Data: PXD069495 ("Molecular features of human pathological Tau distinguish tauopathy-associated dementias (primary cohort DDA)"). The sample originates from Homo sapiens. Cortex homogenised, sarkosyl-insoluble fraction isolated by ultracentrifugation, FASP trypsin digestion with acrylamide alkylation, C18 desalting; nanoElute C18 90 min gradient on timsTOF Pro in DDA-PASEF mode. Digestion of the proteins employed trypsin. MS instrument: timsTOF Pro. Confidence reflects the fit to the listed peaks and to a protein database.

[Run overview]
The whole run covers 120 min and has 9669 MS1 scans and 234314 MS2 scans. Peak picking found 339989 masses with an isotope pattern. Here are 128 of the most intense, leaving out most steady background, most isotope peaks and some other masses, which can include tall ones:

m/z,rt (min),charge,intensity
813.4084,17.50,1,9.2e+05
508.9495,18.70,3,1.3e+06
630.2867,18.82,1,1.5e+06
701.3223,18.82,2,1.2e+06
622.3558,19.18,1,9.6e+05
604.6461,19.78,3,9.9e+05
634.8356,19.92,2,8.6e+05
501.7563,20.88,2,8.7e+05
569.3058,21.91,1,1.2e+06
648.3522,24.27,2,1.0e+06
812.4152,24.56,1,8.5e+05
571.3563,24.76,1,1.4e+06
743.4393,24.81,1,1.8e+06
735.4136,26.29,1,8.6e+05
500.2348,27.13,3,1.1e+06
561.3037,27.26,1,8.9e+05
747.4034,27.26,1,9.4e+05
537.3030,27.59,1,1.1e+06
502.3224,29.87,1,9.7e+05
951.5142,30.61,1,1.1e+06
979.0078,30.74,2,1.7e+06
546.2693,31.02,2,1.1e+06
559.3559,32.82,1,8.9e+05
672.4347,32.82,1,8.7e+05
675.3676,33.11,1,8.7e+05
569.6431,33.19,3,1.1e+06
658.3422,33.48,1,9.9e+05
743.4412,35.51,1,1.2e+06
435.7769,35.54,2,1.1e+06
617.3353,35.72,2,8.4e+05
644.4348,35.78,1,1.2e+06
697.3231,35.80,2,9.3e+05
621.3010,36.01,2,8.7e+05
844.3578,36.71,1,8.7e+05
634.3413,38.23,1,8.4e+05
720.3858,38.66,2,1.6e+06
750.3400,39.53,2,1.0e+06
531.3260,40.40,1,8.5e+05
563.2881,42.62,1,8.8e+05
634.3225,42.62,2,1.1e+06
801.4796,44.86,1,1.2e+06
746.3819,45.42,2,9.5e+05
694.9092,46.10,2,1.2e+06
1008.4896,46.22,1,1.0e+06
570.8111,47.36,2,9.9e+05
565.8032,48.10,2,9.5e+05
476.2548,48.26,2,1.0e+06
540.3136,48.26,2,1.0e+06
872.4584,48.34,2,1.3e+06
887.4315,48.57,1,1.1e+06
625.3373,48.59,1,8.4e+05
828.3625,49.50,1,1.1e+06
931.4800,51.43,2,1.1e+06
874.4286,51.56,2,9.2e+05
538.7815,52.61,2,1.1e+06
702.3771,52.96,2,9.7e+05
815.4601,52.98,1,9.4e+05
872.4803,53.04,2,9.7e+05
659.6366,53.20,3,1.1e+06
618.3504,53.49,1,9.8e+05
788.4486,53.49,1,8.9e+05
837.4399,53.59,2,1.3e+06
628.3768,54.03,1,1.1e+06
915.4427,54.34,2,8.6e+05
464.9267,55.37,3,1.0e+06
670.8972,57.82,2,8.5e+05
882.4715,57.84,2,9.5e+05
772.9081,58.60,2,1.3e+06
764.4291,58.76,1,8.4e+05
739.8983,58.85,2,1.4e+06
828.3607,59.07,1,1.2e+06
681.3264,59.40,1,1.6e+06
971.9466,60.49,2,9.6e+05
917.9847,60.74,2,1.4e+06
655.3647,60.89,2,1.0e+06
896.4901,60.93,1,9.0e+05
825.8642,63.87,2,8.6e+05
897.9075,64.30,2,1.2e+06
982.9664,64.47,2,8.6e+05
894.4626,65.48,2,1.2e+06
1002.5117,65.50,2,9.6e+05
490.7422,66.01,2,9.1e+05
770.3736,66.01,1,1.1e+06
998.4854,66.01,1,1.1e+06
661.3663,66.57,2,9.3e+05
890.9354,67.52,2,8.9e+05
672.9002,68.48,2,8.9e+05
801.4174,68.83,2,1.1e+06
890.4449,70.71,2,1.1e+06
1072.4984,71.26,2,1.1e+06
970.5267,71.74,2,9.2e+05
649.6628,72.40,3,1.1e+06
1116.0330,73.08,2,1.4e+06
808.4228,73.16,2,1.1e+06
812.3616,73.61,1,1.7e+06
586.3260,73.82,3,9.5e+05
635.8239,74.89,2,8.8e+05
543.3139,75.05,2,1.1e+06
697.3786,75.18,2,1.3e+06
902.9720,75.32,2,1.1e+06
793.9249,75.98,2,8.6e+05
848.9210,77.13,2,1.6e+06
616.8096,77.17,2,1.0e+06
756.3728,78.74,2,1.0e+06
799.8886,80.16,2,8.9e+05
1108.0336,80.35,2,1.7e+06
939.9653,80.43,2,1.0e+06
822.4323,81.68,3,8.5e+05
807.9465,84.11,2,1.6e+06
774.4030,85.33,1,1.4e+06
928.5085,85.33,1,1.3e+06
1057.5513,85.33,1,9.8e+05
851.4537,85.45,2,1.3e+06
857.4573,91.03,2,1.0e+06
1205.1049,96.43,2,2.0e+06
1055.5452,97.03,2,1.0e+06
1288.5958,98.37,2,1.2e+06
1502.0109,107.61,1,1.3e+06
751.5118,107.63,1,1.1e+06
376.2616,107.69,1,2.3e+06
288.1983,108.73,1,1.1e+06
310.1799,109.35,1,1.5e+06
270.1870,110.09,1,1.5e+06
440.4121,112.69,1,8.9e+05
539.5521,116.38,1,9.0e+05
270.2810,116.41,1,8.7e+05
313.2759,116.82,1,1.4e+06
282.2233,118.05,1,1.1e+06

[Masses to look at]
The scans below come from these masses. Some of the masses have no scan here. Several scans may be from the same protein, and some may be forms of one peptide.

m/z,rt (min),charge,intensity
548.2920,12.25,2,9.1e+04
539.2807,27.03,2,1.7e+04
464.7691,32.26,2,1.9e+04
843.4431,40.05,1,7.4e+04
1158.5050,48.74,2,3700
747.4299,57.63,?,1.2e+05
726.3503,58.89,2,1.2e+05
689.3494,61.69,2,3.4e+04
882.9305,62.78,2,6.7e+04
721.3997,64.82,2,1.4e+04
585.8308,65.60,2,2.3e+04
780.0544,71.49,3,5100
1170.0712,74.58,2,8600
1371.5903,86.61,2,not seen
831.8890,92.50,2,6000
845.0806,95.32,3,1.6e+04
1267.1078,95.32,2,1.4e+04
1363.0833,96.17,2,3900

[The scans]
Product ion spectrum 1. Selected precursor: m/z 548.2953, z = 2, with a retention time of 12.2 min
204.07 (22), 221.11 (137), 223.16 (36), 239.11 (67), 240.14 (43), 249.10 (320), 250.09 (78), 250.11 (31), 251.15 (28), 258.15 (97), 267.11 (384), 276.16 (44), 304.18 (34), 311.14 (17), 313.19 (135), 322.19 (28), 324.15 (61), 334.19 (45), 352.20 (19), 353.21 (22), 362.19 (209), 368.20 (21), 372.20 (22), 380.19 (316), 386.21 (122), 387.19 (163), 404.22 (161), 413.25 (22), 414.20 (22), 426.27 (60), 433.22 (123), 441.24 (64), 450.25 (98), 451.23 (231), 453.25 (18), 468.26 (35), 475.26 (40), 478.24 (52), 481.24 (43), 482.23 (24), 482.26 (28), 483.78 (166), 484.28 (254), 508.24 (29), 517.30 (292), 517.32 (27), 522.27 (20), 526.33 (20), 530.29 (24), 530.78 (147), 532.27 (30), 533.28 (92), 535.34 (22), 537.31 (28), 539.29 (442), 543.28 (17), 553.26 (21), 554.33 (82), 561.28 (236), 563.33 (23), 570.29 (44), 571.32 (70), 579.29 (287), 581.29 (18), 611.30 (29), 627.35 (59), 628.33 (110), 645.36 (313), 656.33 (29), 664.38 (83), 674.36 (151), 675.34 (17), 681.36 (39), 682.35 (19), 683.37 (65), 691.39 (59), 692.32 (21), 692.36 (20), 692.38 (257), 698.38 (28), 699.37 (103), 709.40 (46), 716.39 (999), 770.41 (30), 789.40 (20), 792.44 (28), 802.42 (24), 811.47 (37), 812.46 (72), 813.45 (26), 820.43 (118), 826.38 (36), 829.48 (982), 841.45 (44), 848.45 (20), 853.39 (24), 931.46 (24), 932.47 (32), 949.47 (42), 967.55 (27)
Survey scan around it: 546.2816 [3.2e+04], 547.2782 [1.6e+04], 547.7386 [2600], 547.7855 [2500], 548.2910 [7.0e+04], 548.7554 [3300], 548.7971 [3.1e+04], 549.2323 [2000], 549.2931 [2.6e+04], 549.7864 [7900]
Peaks accounted for: 276.16: y2 | 404.22: y3 | 517.30: y4 | 645.36: y5 | 716.39: y6 | 829.48: y7 | 483.78: y8^2 | 267.11: b2 | 380.19: b3 | 451.23: b4 | 579.29: b5 | 692.38: b6 | 820.43: b7 | 949.47: b8 | 258.15: y2-H2O | 386.21: y3-H2O | 387.19: y3-NH3 | 627.35: y5-H2O | 628.33: y5-NH3 | 698.38: y6-H2O | 699.37: y6-NH3 | 811.47: y7-H2O | 812.46: y7-NH3 | 475.26: y8-NH3^2 | 249.10: b2-H2O | 362.19: b3-H2O | 433.22: b4-H2O | 561.28: b5-H2O | 674.36: b6-H2O | 675.34: b6-NH3 | 802.42: b7-H2O | 931.46: b8-H2O | 239.11: a2 | 352.20: a3 | 664.38: a6 | 792.44: a7 | 539.29: parent-H2O^2 | 223.16: internal HL-CO | 251.15: internal HL | 313.19: internal LAQ | 322.19: internal HLA | 426.27: internal LAQL | 441.24: internal AQLQ | 450.25: internal HLAQ
Candidate peptides:
- EHLAQLQEK, 0.99
Protein: Phytanoyl-CoA hydroxylase-interacting protein (PHYHIP, Q92561)

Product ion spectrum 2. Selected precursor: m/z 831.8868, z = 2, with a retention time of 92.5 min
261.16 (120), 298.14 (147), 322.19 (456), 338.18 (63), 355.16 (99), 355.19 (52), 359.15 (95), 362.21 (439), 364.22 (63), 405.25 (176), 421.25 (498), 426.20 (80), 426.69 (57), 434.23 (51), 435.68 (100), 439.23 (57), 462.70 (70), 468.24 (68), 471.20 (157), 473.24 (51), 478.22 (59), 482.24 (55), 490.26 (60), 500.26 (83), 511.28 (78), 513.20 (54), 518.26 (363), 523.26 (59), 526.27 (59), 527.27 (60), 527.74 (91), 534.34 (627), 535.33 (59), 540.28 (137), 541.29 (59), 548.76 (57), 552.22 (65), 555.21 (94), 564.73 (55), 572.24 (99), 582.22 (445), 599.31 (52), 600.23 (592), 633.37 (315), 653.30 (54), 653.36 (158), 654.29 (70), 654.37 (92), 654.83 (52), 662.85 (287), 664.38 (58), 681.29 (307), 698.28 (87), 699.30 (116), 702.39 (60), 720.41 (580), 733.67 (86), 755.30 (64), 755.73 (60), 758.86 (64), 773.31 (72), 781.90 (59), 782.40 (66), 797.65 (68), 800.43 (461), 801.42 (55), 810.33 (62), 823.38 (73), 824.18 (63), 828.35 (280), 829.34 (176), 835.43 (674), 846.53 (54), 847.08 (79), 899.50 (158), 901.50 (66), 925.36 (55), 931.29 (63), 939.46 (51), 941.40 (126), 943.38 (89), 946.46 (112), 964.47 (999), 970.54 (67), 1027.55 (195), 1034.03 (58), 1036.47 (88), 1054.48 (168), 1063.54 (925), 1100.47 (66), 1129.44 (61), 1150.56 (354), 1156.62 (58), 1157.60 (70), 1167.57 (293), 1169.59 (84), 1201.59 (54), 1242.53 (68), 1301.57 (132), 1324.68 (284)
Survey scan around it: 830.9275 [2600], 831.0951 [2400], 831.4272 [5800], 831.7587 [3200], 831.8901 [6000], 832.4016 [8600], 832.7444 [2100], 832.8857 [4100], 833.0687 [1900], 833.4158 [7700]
Peaks accounted for: 322.19: y2 | 421.25: y3 | 534.34: y4 | 720.41: y6 | 835.43: y7 | 964.47: y8 | 1063.54: y9 | 1150.56: y10 | 1301.57: y11 | 261.16: b2 | 362.21: b3 | 513.20: b4 | 600.23: b5 | 699.30: b6 | 828.35: b7 | 943.38: b8 | 1129.44: b10 | 1242.53: b11 | 702.39: y6-H2O | 946.46: y8-H2O | 523.26: y9-H2O^2 | 582.22: b5-H2O | 681.29: b6-H2O | 810.33: b7-H2O | 925.36: b8-H2O | 823.38: parent-NH3^2
Candidate peptides:
- FLTC(triox)SVEDGELVFR, 0.90
Protein: Phytanoyl-CoA hydroxylase-interacting protein (PHYHIP, Q92561)

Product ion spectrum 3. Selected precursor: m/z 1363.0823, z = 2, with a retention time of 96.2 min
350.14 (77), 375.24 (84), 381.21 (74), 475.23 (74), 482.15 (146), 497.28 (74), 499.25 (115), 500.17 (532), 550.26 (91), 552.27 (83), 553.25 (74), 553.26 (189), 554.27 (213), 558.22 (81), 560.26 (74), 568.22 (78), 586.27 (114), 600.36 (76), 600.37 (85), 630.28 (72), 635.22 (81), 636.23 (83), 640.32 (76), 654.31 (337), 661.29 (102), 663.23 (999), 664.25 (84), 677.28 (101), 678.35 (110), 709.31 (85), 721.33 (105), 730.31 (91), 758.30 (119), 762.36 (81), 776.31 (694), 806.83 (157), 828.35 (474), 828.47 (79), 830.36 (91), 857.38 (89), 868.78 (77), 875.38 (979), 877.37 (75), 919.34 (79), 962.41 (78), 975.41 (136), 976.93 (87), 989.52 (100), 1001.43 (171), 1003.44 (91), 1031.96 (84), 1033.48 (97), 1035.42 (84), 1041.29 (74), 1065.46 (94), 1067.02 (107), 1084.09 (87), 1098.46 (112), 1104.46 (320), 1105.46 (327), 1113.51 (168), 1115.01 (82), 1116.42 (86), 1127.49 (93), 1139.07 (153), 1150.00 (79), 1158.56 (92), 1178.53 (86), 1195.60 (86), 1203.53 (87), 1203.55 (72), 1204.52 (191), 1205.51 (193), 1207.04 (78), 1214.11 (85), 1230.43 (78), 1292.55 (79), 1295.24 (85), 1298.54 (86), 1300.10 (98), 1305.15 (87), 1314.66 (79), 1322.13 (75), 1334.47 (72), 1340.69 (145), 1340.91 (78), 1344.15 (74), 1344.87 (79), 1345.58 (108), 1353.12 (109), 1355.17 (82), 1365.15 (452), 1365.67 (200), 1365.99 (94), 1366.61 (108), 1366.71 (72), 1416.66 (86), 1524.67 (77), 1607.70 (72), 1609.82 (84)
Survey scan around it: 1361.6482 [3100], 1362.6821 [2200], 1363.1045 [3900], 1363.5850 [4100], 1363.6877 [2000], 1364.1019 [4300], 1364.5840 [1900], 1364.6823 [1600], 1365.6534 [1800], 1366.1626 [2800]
Peaks accounted for: 381.21: y3 | 553.26: y5 | 654.31: y6 | 828.35: y7 | 1104.46: y9 | 1203.53: y10 | 1031.96: y18^2 | 1113.51: y19^2 | 500.17: b5 | 663.23: b6 | 776.31: b7 | 875.38: b8 | 962.41: b9 | 1205.51: b11 | 1292.55: b12 | 482.15: b5-H2O | 758.30: b7-H2O | 1001.43: b10-H2O | 1105.46: y9 iso1
Candidate peptides:
- (pyro)-QSDGEYLVSGWSETVEFC(pam)TGDYAK, 0.99
Protein: Phytanoyl-CoA hydroxylase-interacting protein (PHYHIP, Q92561)

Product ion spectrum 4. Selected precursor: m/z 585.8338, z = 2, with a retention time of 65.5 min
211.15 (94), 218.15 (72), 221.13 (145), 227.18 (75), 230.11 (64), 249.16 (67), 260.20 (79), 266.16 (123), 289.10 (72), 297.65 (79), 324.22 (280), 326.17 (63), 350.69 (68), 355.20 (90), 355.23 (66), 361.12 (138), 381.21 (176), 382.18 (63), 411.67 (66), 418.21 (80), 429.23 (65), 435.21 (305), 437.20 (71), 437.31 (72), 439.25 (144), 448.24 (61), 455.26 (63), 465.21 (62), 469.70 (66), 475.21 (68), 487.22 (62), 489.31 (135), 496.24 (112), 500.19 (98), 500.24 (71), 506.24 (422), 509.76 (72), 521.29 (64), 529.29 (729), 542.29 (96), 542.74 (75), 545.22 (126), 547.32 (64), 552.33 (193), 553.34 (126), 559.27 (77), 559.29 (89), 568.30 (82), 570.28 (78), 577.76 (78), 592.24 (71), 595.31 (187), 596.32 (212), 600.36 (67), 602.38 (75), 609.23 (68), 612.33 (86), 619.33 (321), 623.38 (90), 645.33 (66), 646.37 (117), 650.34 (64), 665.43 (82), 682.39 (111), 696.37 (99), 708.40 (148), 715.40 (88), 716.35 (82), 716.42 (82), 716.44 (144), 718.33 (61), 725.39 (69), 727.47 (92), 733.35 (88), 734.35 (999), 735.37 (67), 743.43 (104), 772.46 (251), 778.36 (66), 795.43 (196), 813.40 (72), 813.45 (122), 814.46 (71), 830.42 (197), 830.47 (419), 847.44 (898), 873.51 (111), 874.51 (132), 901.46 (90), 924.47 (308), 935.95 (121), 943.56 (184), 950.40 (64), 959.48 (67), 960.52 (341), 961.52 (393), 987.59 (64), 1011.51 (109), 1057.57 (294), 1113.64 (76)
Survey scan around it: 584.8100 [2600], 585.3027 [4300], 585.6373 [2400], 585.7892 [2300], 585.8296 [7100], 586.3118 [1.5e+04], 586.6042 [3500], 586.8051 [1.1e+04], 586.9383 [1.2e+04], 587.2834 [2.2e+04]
Peaks accounted for: 435.21: y3 | 506.24: y4 | 619.33: y5 | 734.35: y6 | 847.44: y7 | 960.52: y8 | 1057.57: y9 | 529.29: y9^2 | 211.15: b2 | 324.22: b3 | 437.31: b4 | 552.33: b5 | 665.43: b6 | 716.35: y6-H2O | 830.42: y7-NH3 | 439.25: internal PLLD | 623.38: internal PLLDIA | 961.52: y8 iso1
Candidate peptides:
- LPLLDIAC(pam)NK, 0.99
Protein: Phytanoyl-CoA hydroxylase-interacting protein (PHYHIP, Q92561)
Looks chimeric with: TFESLVDFSK (2+), giving 381.21: y3 | 496.24: y4 | 595.31: y5 | 708.40: y6 | 795.43: y7 | 924.47: y8

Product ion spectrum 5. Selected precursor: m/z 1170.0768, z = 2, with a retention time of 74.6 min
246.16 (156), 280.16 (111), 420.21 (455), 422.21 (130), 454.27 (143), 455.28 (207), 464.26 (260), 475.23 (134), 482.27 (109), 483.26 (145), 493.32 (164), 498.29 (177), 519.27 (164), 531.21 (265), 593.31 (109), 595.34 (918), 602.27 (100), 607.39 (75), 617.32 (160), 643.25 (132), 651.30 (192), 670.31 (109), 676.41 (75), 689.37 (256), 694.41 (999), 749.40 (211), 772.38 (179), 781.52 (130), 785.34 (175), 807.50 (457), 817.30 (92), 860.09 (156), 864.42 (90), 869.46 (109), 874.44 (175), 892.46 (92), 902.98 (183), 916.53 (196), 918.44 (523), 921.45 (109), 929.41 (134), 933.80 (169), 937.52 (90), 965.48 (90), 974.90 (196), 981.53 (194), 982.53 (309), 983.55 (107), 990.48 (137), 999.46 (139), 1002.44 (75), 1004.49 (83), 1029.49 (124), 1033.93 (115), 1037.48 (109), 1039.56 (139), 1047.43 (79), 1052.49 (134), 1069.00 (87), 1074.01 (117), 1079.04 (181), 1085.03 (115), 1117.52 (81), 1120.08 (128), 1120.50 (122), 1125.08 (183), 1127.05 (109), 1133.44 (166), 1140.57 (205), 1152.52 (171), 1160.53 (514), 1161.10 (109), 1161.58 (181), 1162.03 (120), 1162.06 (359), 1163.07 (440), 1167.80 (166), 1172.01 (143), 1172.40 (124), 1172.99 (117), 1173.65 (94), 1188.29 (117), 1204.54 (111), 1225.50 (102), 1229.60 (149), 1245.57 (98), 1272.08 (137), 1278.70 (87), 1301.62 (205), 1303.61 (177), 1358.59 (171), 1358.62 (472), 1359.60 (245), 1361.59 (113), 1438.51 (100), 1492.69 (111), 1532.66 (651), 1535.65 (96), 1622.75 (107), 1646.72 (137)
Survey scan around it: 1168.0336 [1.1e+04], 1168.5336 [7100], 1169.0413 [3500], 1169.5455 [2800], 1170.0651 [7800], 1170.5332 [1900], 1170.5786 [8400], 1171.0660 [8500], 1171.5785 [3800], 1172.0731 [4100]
Peaks accounted for: 420.21: y3 | 519.27: y4 | 689.37: y6 | 918.44: y9 | 1204.54: y12 | 651.30: y13^2 | 1358.62: y14 | 1532.66: y15 | 1029.49: y20^2 | 482.27: b5 | 595.34: b6 | 694.41: b7 | 807.50: b8 | 981.53: b9 | 464.26: b5-H2O | 676.41: b7-H2O | 1161.58: parent-NH3^2 | 607.39: internal PPTVLV
Candidate peptides:
- SPPTVLVIC(pam)GPGNN(deam)GGDGLVC(pam)AR, 0.95
Protein: NAD(P)H-hydrate epimerase (NAXE, Q8NCW5)

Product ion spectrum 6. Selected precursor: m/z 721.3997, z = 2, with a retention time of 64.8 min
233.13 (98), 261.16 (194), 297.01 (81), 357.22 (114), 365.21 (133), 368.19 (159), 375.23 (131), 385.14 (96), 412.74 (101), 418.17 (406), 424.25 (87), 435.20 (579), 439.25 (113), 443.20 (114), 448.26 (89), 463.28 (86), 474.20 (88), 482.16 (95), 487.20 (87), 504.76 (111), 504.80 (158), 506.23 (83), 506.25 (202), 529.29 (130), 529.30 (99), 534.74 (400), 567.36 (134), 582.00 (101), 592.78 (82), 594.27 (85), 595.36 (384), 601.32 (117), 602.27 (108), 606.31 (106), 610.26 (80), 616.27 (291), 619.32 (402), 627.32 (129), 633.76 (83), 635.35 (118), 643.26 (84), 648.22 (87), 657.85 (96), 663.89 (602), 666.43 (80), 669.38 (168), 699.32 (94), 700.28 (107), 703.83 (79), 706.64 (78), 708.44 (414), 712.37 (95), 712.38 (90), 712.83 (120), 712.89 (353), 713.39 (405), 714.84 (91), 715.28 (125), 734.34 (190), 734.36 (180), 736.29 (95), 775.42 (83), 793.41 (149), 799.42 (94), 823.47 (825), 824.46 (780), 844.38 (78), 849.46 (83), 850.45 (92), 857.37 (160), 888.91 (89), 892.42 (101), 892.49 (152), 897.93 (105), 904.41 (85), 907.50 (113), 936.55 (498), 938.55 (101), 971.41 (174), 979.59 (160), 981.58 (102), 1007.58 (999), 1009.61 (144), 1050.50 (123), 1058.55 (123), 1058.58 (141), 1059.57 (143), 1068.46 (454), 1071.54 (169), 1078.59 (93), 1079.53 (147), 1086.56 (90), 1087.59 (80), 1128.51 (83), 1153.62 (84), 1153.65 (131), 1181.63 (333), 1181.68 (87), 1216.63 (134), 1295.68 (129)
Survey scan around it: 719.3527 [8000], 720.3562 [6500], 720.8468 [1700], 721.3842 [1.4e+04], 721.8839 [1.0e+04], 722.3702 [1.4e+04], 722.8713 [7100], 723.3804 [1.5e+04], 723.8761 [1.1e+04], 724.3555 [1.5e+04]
Against scan 4, the neutral mass is about 271.13 Da heavier. Recurring here: that scan's y3, y4, y5, y6 and y9^2. Moved by the same mass: scan 4's b3 to 595.36 (b5 here), b4 to 708.44 (b6 here), b5 to 823.47 (b7 here), b6 to 936.55 (b8 here).
Peaks accounted for: 261.16: y2 | 435.20: y3 | 506.23: y4 | 619.32: y5 | 734.36: y6 | 529.29: y9^2 | 663.89: y11^2 | 595.36: b5 | 708.44: b6 | 823.47: b7 | 936.55: b8 | 1007.58: b9 | 1181.63: b10 | 1295.68: b11 | 418.17: y3-NH3 | 1153.62: y10-NH3 | 368.19: b3-NH3 | 357.22: a3 | 567.36: a5 | 979.59: a9 | 712.38: parent-H2O^2 | 712.89: parent-NH3^2 | 474.20: internal DIAC(pam) | 713.39: parent-NH3^2 iso1
Candidate peptides:
- DRLPLLDIAC(pam)NK, 0.99
Protein: Phytanoyl-CoA hydroxylase-interacting protein (PHYHIP, Q92561)

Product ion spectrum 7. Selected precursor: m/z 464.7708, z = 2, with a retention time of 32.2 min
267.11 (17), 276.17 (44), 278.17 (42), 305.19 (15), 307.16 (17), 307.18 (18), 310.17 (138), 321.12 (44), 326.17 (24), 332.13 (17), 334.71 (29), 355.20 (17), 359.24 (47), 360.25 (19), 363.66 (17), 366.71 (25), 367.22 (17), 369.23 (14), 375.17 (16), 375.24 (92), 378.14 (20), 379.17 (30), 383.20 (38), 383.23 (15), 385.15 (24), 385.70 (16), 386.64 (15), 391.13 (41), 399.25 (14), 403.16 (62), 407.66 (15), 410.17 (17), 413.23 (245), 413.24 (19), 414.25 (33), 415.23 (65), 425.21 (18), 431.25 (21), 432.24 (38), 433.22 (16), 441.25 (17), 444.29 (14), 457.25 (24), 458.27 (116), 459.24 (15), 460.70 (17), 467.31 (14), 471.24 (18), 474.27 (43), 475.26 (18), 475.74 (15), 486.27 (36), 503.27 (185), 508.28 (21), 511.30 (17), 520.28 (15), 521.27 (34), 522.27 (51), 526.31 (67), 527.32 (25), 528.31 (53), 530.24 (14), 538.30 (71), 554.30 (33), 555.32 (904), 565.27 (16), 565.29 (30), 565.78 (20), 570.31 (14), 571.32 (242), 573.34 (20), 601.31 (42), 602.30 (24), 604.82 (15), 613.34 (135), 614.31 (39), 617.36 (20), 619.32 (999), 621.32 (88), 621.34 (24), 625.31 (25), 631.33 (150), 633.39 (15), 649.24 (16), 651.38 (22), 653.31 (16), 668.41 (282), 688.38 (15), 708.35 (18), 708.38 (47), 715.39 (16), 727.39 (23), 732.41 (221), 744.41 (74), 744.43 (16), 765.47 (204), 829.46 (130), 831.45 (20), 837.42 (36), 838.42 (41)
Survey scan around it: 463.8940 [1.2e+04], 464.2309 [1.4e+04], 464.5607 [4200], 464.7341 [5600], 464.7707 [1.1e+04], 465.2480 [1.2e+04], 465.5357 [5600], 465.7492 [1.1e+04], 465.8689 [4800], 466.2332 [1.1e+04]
Peaks accounted for: 375.24: y3 | 522.27: y4 | 619.32: y5 | 310.17: y5^2 | 732.41: y6 | 366.71: y6^2 | 829.46: y7 | 415.23: y7^2 | 554.30: b5 | 458.27: y4-CH4SO | 555.32: y5-CH4SO | 601.31: y5-H2O | 602.30: y5-NH3 | 278.17: y5-CH4SO^2 | 668.41: y6-CH4SO | 715.39: y6-NH3 | 334.71: y6-CH4SO^2 | 765.47: y7-CH4SO | 383.23: y7-CH4SO^2 | 526.31: a5
Candidate peptides:
- VPLPM(ox)TVR, 0.98
Protein: Phytanoyl-CoA hydroxylase-interacting protein (PHYHIP, Q92561) (or a close relative)

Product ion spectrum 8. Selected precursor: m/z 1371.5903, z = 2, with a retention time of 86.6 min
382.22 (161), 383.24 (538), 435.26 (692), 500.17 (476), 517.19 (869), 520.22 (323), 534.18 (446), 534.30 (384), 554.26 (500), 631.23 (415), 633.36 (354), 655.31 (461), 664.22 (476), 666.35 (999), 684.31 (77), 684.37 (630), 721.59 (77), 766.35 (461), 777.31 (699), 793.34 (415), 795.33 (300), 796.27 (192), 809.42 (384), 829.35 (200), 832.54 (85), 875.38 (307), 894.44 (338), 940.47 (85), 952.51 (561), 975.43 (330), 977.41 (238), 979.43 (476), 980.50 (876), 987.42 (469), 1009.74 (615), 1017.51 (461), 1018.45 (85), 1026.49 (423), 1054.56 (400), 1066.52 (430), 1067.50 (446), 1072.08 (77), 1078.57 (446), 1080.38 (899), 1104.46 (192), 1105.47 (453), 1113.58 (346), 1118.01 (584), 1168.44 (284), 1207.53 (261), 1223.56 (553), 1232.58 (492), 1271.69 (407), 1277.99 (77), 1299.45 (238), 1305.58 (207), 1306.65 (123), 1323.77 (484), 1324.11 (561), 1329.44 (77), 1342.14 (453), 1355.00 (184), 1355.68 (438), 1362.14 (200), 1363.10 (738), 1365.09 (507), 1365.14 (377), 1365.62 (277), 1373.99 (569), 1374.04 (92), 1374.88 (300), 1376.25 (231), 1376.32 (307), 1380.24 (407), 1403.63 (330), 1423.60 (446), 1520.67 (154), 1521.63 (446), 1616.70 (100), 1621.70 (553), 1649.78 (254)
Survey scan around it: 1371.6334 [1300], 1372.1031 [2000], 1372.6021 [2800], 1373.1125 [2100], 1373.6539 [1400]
Against scan 3, this peptide measures about 17.02 Da heavier. The peaks in common include scan 3's y9. Moved by the same mass: that scan's b5 to 517.19, b7 to 793.34, b9 to 979.43.
Peaks accounted for: 975.43: y8 | 1104.46: y9 | 1520.67: y13 | 517.19: b5 | 793.34: b7 | 979.43: b9 | 500.17: b5-NH3 | 875.38: b8-NH3 | 1018.45: b10-H2O | 1521.63: b14-H2O | 1621.70: b15-NH3 | 1363.10: parent-NH3^2
Candidate peptides:
- QSDGEYLVSGWSETVEFC(pam)TGDYAK, 0.90
Protein: Phytanoyl-CoA hydroxylase-interacting protein (PHYHIP, Q92561)

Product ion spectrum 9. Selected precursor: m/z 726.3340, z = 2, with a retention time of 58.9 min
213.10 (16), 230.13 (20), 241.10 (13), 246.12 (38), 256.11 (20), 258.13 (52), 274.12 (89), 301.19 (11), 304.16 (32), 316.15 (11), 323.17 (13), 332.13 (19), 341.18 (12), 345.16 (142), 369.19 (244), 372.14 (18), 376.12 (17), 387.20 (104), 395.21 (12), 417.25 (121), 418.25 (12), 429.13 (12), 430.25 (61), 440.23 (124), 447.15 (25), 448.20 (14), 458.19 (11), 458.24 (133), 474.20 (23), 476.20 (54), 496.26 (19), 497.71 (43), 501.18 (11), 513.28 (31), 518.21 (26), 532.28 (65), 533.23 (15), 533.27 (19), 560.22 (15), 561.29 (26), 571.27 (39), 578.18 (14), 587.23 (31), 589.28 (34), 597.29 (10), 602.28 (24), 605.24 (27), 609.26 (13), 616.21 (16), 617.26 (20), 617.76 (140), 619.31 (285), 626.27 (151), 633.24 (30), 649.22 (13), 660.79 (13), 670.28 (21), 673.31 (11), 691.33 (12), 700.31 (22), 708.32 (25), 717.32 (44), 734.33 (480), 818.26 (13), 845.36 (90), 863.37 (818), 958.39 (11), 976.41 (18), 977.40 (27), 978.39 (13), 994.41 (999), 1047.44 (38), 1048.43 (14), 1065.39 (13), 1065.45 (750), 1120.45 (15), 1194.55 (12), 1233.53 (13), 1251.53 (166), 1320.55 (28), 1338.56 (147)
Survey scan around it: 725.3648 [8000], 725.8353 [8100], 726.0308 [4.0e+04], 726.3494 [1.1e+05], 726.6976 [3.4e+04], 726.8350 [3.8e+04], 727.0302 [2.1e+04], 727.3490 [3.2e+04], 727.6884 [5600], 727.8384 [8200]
Peaks accounted for: 304.16: y2 | 417.25: y3 | 532.28: y4 | 619.31: y5 | 734.33: y6 | 863.37: y7 | 994.41: y8 | 497.71: y8^2 | 1065.45: y9 | 533.23: y9^2 | 1251.53: y10 | 626.27: y10^2 | 1338.56: y11 | 387.20: b3 | 458.24: b4 | 589.28: b5 | 602.28: y5-NH3 | 845.36: y7-H2O | 976.41: y8-H2O | 977.40: y8-NH3 | 1047.44: y9-H2O | 1048.43: y9-NH3 | 1233.53: y10-H2O | 617.26: y10-H2O^2 | 617.76: y10-NH3^2 | 1320.55: y11-H2O | 660.79: y11-H2O^2 | 369.19: b3-H2O | 440.23: b4-H2O | 571.27: b5-H2O | 700.31: b6-H2O | 430.25: a4 | 561.29: a5 | 717.32: parent-H2O^2 | 230.13: internal WA-CO | 246.12: internal SW-CO | 256.11: internal SW-H2O | 258.13: internal WA | 274.12: internal SW | 316.15: internal SDL | 332.13: internal AME | 345.16: internal SWA | 376.12: internal MED | 476.20: internal SWAM | 518.21: internal WAME
Candidate peptides:
- ISWAMEDSDLER, 0.99
Protein: Phytanoyl-CoA hydroxylase-interacting protein (PHYHIP, Q92561)

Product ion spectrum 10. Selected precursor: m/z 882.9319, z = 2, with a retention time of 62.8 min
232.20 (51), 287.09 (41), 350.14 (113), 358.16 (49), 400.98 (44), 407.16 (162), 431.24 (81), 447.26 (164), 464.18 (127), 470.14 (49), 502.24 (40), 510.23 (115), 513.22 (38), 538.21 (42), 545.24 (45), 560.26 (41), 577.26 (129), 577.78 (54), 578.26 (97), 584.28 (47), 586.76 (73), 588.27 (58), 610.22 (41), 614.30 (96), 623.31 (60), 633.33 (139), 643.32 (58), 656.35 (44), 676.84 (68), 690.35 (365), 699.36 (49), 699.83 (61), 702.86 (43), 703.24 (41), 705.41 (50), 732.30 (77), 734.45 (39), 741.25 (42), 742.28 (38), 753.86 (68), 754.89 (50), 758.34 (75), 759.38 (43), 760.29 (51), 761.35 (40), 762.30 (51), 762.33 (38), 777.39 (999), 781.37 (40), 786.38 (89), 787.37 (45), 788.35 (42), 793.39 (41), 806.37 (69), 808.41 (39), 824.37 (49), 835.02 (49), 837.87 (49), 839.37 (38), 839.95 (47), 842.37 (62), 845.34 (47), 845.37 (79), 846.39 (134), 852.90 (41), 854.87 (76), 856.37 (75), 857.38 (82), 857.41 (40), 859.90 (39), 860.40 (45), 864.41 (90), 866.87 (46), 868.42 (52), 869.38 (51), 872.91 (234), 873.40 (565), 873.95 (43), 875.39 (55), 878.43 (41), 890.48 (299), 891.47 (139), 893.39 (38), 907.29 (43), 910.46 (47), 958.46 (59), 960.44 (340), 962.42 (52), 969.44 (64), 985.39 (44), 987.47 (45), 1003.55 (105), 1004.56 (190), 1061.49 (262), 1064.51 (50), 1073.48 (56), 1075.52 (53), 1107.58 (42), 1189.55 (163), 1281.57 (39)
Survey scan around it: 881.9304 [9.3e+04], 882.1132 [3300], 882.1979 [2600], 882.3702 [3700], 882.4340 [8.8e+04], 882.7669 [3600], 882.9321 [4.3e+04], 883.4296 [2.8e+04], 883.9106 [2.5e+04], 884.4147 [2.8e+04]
Peaks accounted for: nothing assigned
Candidate peptides: none found

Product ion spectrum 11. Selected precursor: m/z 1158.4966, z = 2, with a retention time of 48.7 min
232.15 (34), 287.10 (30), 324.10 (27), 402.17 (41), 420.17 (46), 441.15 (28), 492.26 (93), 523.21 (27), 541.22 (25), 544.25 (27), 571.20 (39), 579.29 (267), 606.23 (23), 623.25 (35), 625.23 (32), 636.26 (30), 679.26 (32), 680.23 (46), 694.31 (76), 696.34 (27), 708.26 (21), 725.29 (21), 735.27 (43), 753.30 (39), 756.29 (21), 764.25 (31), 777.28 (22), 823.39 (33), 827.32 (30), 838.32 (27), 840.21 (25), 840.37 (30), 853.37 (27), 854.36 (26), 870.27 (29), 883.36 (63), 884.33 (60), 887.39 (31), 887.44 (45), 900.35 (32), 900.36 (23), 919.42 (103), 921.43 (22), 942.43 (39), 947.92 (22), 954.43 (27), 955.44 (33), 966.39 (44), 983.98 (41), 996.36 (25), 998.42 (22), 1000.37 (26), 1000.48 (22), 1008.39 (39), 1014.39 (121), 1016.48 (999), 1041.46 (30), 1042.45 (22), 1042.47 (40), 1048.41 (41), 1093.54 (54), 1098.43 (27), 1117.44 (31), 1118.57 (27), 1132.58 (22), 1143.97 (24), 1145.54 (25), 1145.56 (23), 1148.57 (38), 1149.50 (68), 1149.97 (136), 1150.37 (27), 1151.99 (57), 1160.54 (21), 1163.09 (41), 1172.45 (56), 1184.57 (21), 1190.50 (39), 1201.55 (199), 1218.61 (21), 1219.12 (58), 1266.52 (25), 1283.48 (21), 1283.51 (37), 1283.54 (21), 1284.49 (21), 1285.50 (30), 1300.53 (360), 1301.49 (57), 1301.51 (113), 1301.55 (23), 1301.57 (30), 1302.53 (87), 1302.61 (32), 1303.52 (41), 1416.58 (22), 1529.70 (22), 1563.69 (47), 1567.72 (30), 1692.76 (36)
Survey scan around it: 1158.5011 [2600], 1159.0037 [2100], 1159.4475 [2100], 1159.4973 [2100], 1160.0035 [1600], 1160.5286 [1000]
Peaks accounted for: 492.26: y4 | 579.29: y5 | 694.31: y6 | 919.42: y8 | 1016.48: y9 | 1201.55: y11 | 1302.61: y12 | 1563.69: y14 | 1692.76: y15 | 954.43: y17^2 | 1041.46: y18^2 | 753.30: b6 | 900.35: b7 | 1014.39: b8 | 1172.45: b10 | 1300.53: b11 | 606.23: b5-H2O | 735.27: b6-H2O | 1098.43: b9-NH3 | 1283.51: b11-NH3 | 725.29: a6 | 1149.50: parent-H2O^2 | 1149.97: parent-NH3^2
Candidate peptides:
- FSC(pam)NTEFNTGQPPQDSPYGR, 0.99
Protein: Phytanoyl-CoA hydroxylase-interacting protein (PHYHIP, Q92561)

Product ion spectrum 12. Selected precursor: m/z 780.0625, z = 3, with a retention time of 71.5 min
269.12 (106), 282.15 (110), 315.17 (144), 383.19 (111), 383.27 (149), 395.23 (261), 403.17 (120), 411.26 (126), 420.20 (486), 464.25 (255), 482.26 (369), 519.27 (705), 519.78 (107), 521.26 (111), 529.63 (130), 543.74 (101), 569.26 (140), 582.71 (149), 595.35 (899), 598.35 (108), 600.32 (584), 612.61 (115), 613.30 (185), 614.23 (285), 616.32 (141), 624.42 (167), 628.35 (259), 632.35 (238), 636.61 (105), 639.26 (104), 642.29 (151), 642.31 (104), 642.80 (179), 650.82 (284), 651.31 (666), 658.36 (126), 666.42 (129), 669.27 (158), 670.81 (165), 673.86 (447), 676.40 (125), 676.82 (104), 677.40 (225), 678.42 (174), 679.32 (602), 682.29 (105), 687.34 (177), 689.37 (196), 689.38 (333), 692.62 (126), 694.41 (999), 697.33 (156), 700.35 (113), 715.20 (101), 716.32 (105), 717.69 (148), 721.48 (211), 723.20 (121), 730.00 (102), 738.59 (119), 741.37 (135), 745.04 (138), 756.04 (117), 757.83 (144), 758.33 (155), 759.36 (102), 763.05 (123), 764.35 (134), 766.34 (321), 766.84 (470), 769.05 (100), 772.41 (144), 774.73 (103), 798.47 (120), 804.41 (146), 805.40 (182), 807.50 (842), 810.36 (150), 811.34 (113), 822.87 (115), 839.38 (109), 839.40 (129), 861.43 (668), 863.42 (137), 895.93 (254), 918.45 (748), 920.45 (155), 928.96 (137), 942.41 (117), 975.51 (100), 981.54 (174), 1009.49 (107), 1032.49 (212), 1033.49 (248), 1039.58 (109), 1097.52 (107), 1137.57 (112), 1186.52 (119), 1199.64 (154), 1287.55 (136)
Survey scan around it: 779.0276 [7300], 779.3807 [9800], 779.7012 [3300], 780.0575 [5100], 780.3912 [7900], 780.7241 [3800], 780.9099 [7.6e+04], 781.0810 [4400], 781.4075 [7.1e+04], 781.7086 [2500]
Against scan 5, this peptide measures about 0.97 Da lighter. The peaks in common include scan 5's b6, b7, b8, b9, y3, y4, y6 and y9. Shifted by that mass, divided by the ion's charge: scan 5's y13^2 to 650.82.
Peaks accounted for: 420.20: y3 | 519.27: y4 | 632.35: y5 | 689.38: y6 | 804.41: y7 | 861.43: y8 | 918.45: y9 | 1032.49: y10 | 650.82: y13^2 | 679.32: y14^2 | 766.34: y15^2 | 822.87: y16^2 | 928.96: y18^2 | 282.15: b3 | 383.19: b4 | 482.26: b5 | 595.35: b6 | 694.41: b7 | 807.50: b8 | 981.54: b9 | 403.17: y3-NH3 | 1186.52: y12-NH3 | 642.29: y13-NH3^2 | 670.81: y14-NH3^2 | 757.83: y15-NH3^2 | 863.42: y17-H2O^2 | 920.45: y18-NH3^2 | 464.25: b5-H2O | 676.40: b7-H2O | 666.42: a7 | 269.12: internal PGN | 395.23: internal PPTV | 642.80: y13-NH3^2 iso1 | 758.33: y15-NH3^2 iso1 | 766.84: y15^2 iso1 | 1033.49: y10 iso1
Candidate peptides:
- SPPTVLVIC(pam)GPGNNGGDGLVC(pam)AR, 0.99
Protein: NAD(P)H-hydrate epimerase (NAXE, Q8NCW5)

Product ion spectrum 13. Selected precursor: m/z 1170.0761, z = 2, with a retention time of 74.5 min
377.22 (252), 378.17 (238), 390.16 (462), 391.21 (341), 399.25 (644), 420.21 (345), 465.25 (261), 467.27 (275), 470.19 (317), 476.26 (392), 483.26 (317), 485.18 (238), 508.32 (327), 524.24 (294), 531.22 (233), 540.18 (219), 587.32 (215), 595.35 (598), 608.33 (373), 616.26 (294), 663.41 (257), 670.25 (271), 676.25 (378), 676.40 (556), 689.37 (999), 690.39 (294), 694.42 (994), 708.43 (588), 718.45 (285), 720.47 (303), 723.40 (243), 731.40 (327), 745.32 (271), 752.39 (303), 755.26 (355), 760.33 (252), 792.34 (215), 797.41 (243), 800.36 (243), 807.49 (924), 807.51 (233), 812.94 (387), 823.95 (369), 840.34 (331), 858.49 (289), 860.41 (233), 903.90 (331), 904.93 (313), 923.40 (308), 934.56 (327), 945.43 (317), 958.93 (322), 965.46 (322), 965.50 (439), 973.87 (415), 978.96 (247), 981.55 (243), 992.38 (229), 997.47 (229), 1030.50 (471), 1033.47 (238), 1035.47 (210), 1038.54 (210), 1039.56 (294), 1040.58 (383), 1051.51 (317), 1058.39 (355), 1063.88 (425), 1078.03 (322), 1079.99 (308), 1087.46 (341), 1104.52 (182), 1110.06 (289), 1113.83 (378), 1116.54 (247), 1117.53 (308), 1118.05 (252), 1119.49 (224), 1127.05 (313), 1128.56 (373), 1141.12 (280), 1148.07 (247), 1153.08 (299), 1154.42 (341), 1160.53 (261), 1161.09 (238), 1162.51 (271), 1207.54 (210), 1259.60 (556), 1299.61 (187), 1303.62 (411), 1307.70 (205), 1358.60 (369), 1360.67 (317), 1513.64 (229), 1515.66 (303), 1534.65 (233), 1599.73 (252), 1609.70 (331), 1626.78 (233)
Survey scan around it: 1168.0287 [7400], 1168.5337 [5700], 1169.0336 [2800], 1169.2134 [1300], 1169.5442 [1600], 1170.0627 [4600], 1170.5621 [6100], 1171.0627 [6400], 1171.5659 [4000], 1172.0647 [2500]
The same precursor as scan 5 and at about the same time. Recurring here: that scan's b6, b7, b8, b9, y3, y6 and y14.
Peaks accounted for: 420.21: y3 | 689.37: y6 | 1033.47: y10 | 1358.60: y14 | 1078.03: y21^2 | 595.35: b6 | 694.42: b7 | 807.49: b8 | 981.55: b9 | 1515.66: y15-NH3 | 1118.05: y22-NH3^2 | 676.40: b7-H2O | 1161.09: parent-H2O^2
Candidate peptides:
- SPPTVLVIC(pam)GPGNN(deam)GGDGLVC(pam)AR, 0.65
- something else, 0.35
Protein: NAD(P)H-hydrate epimerase (NAXE, Q8NCW5), if the peptide is right

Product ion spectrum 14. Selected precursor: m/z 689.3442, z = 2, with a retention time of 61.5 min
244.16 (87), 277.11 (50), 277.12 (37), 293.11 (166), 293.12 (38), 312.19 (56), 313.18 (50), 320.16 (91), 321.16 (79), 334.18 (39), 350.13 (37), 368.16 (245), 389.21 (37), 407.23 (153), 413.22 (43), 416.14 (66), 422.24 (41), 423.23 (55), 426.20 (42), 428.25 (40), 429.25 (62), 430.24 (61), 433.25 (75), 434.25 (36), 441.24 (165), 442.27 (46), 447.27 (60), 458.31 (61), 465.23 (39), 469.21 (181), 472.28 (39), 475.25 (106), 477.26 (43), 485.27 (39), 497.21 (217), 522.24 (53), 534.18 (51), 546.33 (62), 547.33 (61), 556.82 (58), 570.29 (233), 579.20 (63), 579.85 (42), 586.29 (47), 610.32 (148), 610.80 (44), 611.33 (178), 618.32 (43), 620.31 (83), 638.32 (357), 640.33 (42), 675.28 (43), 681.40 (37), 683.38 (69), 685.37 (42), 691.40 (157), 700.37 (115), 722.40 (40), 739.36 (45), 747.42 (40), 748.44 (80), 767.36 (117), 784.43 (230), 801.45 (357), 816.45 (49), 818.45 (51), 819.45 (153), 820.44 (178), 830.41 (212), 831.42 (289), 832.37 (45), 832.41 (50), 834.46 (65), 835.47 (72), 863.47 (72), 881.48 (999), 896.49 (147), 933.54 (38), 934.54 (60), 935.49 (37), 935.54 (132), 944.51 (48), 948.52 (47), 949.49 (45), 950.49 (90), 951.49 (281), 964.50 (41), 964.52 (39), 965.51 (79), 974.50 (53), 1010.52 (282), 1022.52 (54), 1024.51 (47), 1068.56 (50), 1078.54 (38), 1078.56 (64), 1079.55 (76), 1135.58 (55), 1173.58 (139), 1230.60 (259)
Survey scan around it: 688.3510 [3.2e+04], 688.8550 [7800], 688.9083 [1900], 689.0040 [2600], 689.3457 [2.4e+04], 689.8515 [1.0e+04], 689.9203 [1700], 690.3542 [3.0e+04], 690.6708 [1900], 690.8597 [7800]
Peaks accounted for: 244.16: y2 | 407.23: y3 | 570.29: y4 | 683.38: y5 | 784.43: y6 | 881.48: y7 | 441.24: y7^2 | 1010.52: y8 | 1173.58: y9 | 1230.60: y10 | 368.16: b3 | 497.21: b4 | 863.47: y7-H2O | 469.21: a4 | 312.19: internal PTI | 350.13: internal GYE | 475.25: internal PTIY | 638.32: internal PTIYY
Candidate peptides:
- FGYEPTIYYPK, 0.99
Protein: NAD(P)H-hydrate epimerase (NAXE, Q8NCW5)

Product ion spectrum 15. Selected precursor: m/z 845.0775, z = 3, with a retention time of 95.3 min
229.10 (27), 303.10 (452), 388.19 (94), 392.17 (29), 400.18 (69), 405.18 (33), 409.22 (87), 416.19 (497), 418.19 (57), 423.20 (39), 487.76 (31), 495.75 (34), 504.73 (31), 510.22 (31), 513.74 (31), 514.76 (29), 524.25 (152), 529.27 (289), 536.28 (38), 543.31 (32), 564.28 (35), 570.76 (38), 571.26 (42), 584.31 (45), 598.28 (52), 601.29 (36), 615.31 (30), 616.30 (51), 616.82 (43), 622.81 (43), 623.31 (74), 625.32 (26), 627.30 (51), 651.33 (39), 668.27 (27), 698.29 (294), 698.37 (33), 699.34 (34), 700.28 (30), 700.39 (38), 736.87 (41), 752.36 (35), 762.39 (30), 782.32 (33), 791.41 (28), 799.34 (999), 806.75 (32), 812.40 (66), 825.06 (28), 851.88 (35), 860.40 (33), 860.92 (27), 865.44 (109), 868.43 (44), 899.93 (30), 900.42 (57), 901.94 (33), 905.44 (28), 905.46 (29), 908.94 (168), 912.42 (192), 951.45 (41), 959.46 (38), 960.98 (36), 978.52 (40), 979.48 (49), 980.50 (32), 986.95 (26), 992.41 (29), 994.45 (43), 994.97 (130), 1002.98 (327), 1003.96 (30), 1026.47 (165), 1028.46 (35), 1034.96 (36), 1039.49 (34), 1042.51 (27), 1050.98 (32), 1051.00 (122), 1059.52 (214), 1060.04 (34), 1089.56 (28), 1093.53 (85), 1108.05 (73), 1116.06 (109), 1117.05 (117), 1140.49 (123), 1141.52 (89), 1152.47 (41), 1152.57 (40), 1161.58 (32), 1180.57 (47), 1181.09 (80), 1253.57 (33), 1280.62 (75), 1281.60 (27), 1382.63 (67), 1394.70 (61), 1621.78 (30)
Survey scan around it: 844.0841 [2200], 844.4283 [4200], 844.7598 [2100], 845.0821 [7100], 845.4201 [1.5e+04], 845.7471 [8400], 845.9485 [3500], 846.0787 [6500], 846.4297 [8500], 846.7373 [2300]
Peaks accounted for: 409.22: y3 | 524.25: y4 | 698.29: y5 | 799.34: y6 | 400.18: y6^2 | 912.42: y7 | 1026.47: y8 | 513.74: y8^2 | 1140.49: y9 | 570.76: y9^2 | 1253.57: y10 | 627.30: y10^2 | 1382.63: y11 | 860.40: y14^2 | 908.94: y15^2 | 959.46: y16^2 | 1002.98: y17^2 | 1059.52: y18^2 | 1116.06: y19^2 | 1180.57: y20^2 | 303.10: b2 | 416.19: b3 | 529.27: b4 | 616.30: b5 | 951.45: b8 | 1280.62: b11 | 1621.78: b14 | 782.32: y6-NH3 | 504.73: y8-H2O^2 | 899.93: y15-H2O^2 | 900.42: y15-NH3^2 | 994.45: y17-NH3^2 | 1051.00: y18-NH3^2 | 598.28: b5-H2O | 699.34: b6-H2O | 388.19: a3 | 571.26: y9^2 iso1
Candidate peptides:
- (ac)-MELLSTPHSIEINNITC(pam)DSFR, 0.99
Protein: Phytanoyl-CoA hydroxylase-interacting protein (PHYHIP, Q92561)

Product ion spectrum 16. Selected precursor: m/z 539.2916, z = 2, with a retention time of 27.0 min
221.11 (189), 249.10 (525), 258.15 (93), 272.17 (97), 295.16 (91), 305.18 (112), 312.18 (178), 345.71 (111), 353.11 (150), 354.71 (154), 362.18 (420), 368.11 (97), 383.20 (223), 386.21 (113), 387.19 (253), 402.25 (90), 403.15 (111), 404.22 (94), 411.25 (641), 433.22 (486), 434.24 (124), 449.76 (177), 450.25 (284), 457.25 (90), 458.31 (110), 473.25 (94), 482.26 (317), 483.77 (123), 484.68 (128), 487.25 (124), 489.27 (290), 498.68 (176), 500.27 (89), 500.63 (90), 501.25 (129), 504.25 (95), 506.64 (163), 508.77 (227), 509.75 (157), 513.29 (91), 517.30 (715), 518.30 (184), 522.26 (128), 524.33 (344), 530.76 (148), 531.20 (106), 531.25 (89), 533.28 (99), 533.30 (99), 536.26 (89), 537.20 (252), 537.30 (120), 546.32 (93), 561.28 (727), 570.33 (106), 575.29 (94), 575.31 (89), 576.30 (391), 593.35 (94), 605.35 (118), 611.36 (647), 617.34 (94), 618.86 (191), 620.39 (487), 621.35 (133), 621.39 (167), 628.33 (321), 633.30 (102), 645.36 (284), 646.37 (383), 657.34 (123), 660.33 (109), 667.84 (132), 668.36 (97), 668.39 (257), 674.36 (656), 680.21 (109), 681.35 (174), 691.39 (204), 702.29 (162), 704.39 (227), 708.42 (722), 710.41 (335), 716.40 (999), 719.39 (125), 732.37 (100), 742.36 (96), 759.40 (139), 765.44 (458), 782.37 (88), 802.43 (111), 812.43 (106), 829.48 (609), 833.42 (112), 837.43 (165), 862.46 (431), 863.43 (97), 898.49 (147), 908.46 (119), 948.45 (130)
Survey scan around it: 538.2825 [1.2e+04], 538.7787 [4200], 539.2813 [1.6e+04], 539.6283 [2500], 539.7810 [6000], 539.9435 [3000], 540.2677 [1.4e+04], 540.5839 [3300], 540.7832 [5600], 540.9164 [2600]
Compared with scan 1, the neutral mass is about 18.01 Da lighter. The peaks in common include scan 1's y3, y4, y5, y6, y7 and y8^2. Moved by the same mass: that scan's b2 to 249.10, b3 to 362.18, b4 to 433.22, b5 to 561.28, b6 to 674.36.
Peaks accounted for: 404.22: y3 | 517.30: y4 | 645.36: y5 | 716.40: y6 | 829.48: y7 | 483.77: y8^2 | 249.10: b2 | 362.18: b3 | 433.22: b4 | 561.28: b5 | 674.36: b6 | 802.43: b7 | 258.15: y2-H2O | 386.21: y3-H2O | 387.19: y3-NH3 | 500.27: y4-NH3 | 628.33: y5-NH3 | 657.34: b6-NH3 | 221.11: a2 | 450.25: internal HLAQ
Candidate peptides:
- (pyro)-EHLAQLQEK, 0.90
Protein: Phytanoyl-CoA hydroxylase-interacting protein (PHYHIP, Q92561)

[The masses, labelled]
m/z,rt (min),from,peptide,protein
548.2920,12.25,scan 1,EHLAQLQEK,PHYHIP
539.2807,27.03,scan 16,(pyro)-EHLAQLQEK,PHYHIP
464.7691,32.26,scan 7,VPLPM(ox)TVR,PHYHIP (or a close relative)
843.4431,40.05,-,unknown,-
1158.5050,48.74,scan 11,FSC(pam)NTEFNTGQPPQDSPYGR,PHYHIP
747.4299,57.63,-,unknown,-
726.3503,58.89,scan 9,ISWAMEDSDLER,PHYHIP
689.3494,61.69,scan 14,FGYEPTIYYPK,NAXE
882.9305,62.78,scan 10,unknown,-
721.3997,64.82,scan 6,DRLPLLDIAC(pam)NK,PHYHIP
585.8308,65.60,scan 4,LPLLDIAC(pam)NK,PHYHIP
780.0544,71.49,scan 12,SPPTVLVIC(pam)GPGNNGGDGLVC(pam)AR,NAXE
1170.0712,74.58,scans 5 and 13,SPPTVLVIC(pam)GPGNN(deam)GGDGLVC(pam)AR,NAXE
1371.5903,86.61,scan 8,QSDGEYLVSGWSETVEFC(pam)TGDYAK,PHYHIP
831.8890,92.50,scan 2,FLTC(triox)SVEDGELVFR,PHYHIP
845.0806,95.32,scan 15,(ac)-MELLSTPHSIEINNITC(pam)DSFR,PHYHIP
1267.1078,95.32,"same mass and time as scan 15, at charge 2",(ac)-MELLSTPHSIEINNITC(pam)DSFR,PHYHIP
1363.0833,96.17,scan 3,(pyro)-QSDGEYLVSGWSETVEFC(pam)TGDYAK,PHYHIP

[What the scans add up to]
- Scans 1, 2, 3, 4, 6, 7, 8, 9, 11, 15 and 16: 9 peptides of Phytanoyl-CoA hydroxylase-interacting protein (PHYHIP, Q92561). These scans cover residues 1-33, 66-73, 94-126, 184-203 and 252-277 of its 330 residues. 1 of the peptides could also come from a close relative.
- Scans 5, 12 and 14: 2 peptides of NAD(P)H-hydrate epimerase (NAXE, Q8NCW5). These scans cover residues 107-129 and 134-144 of its 288 residues. Scan 13 may belong here too.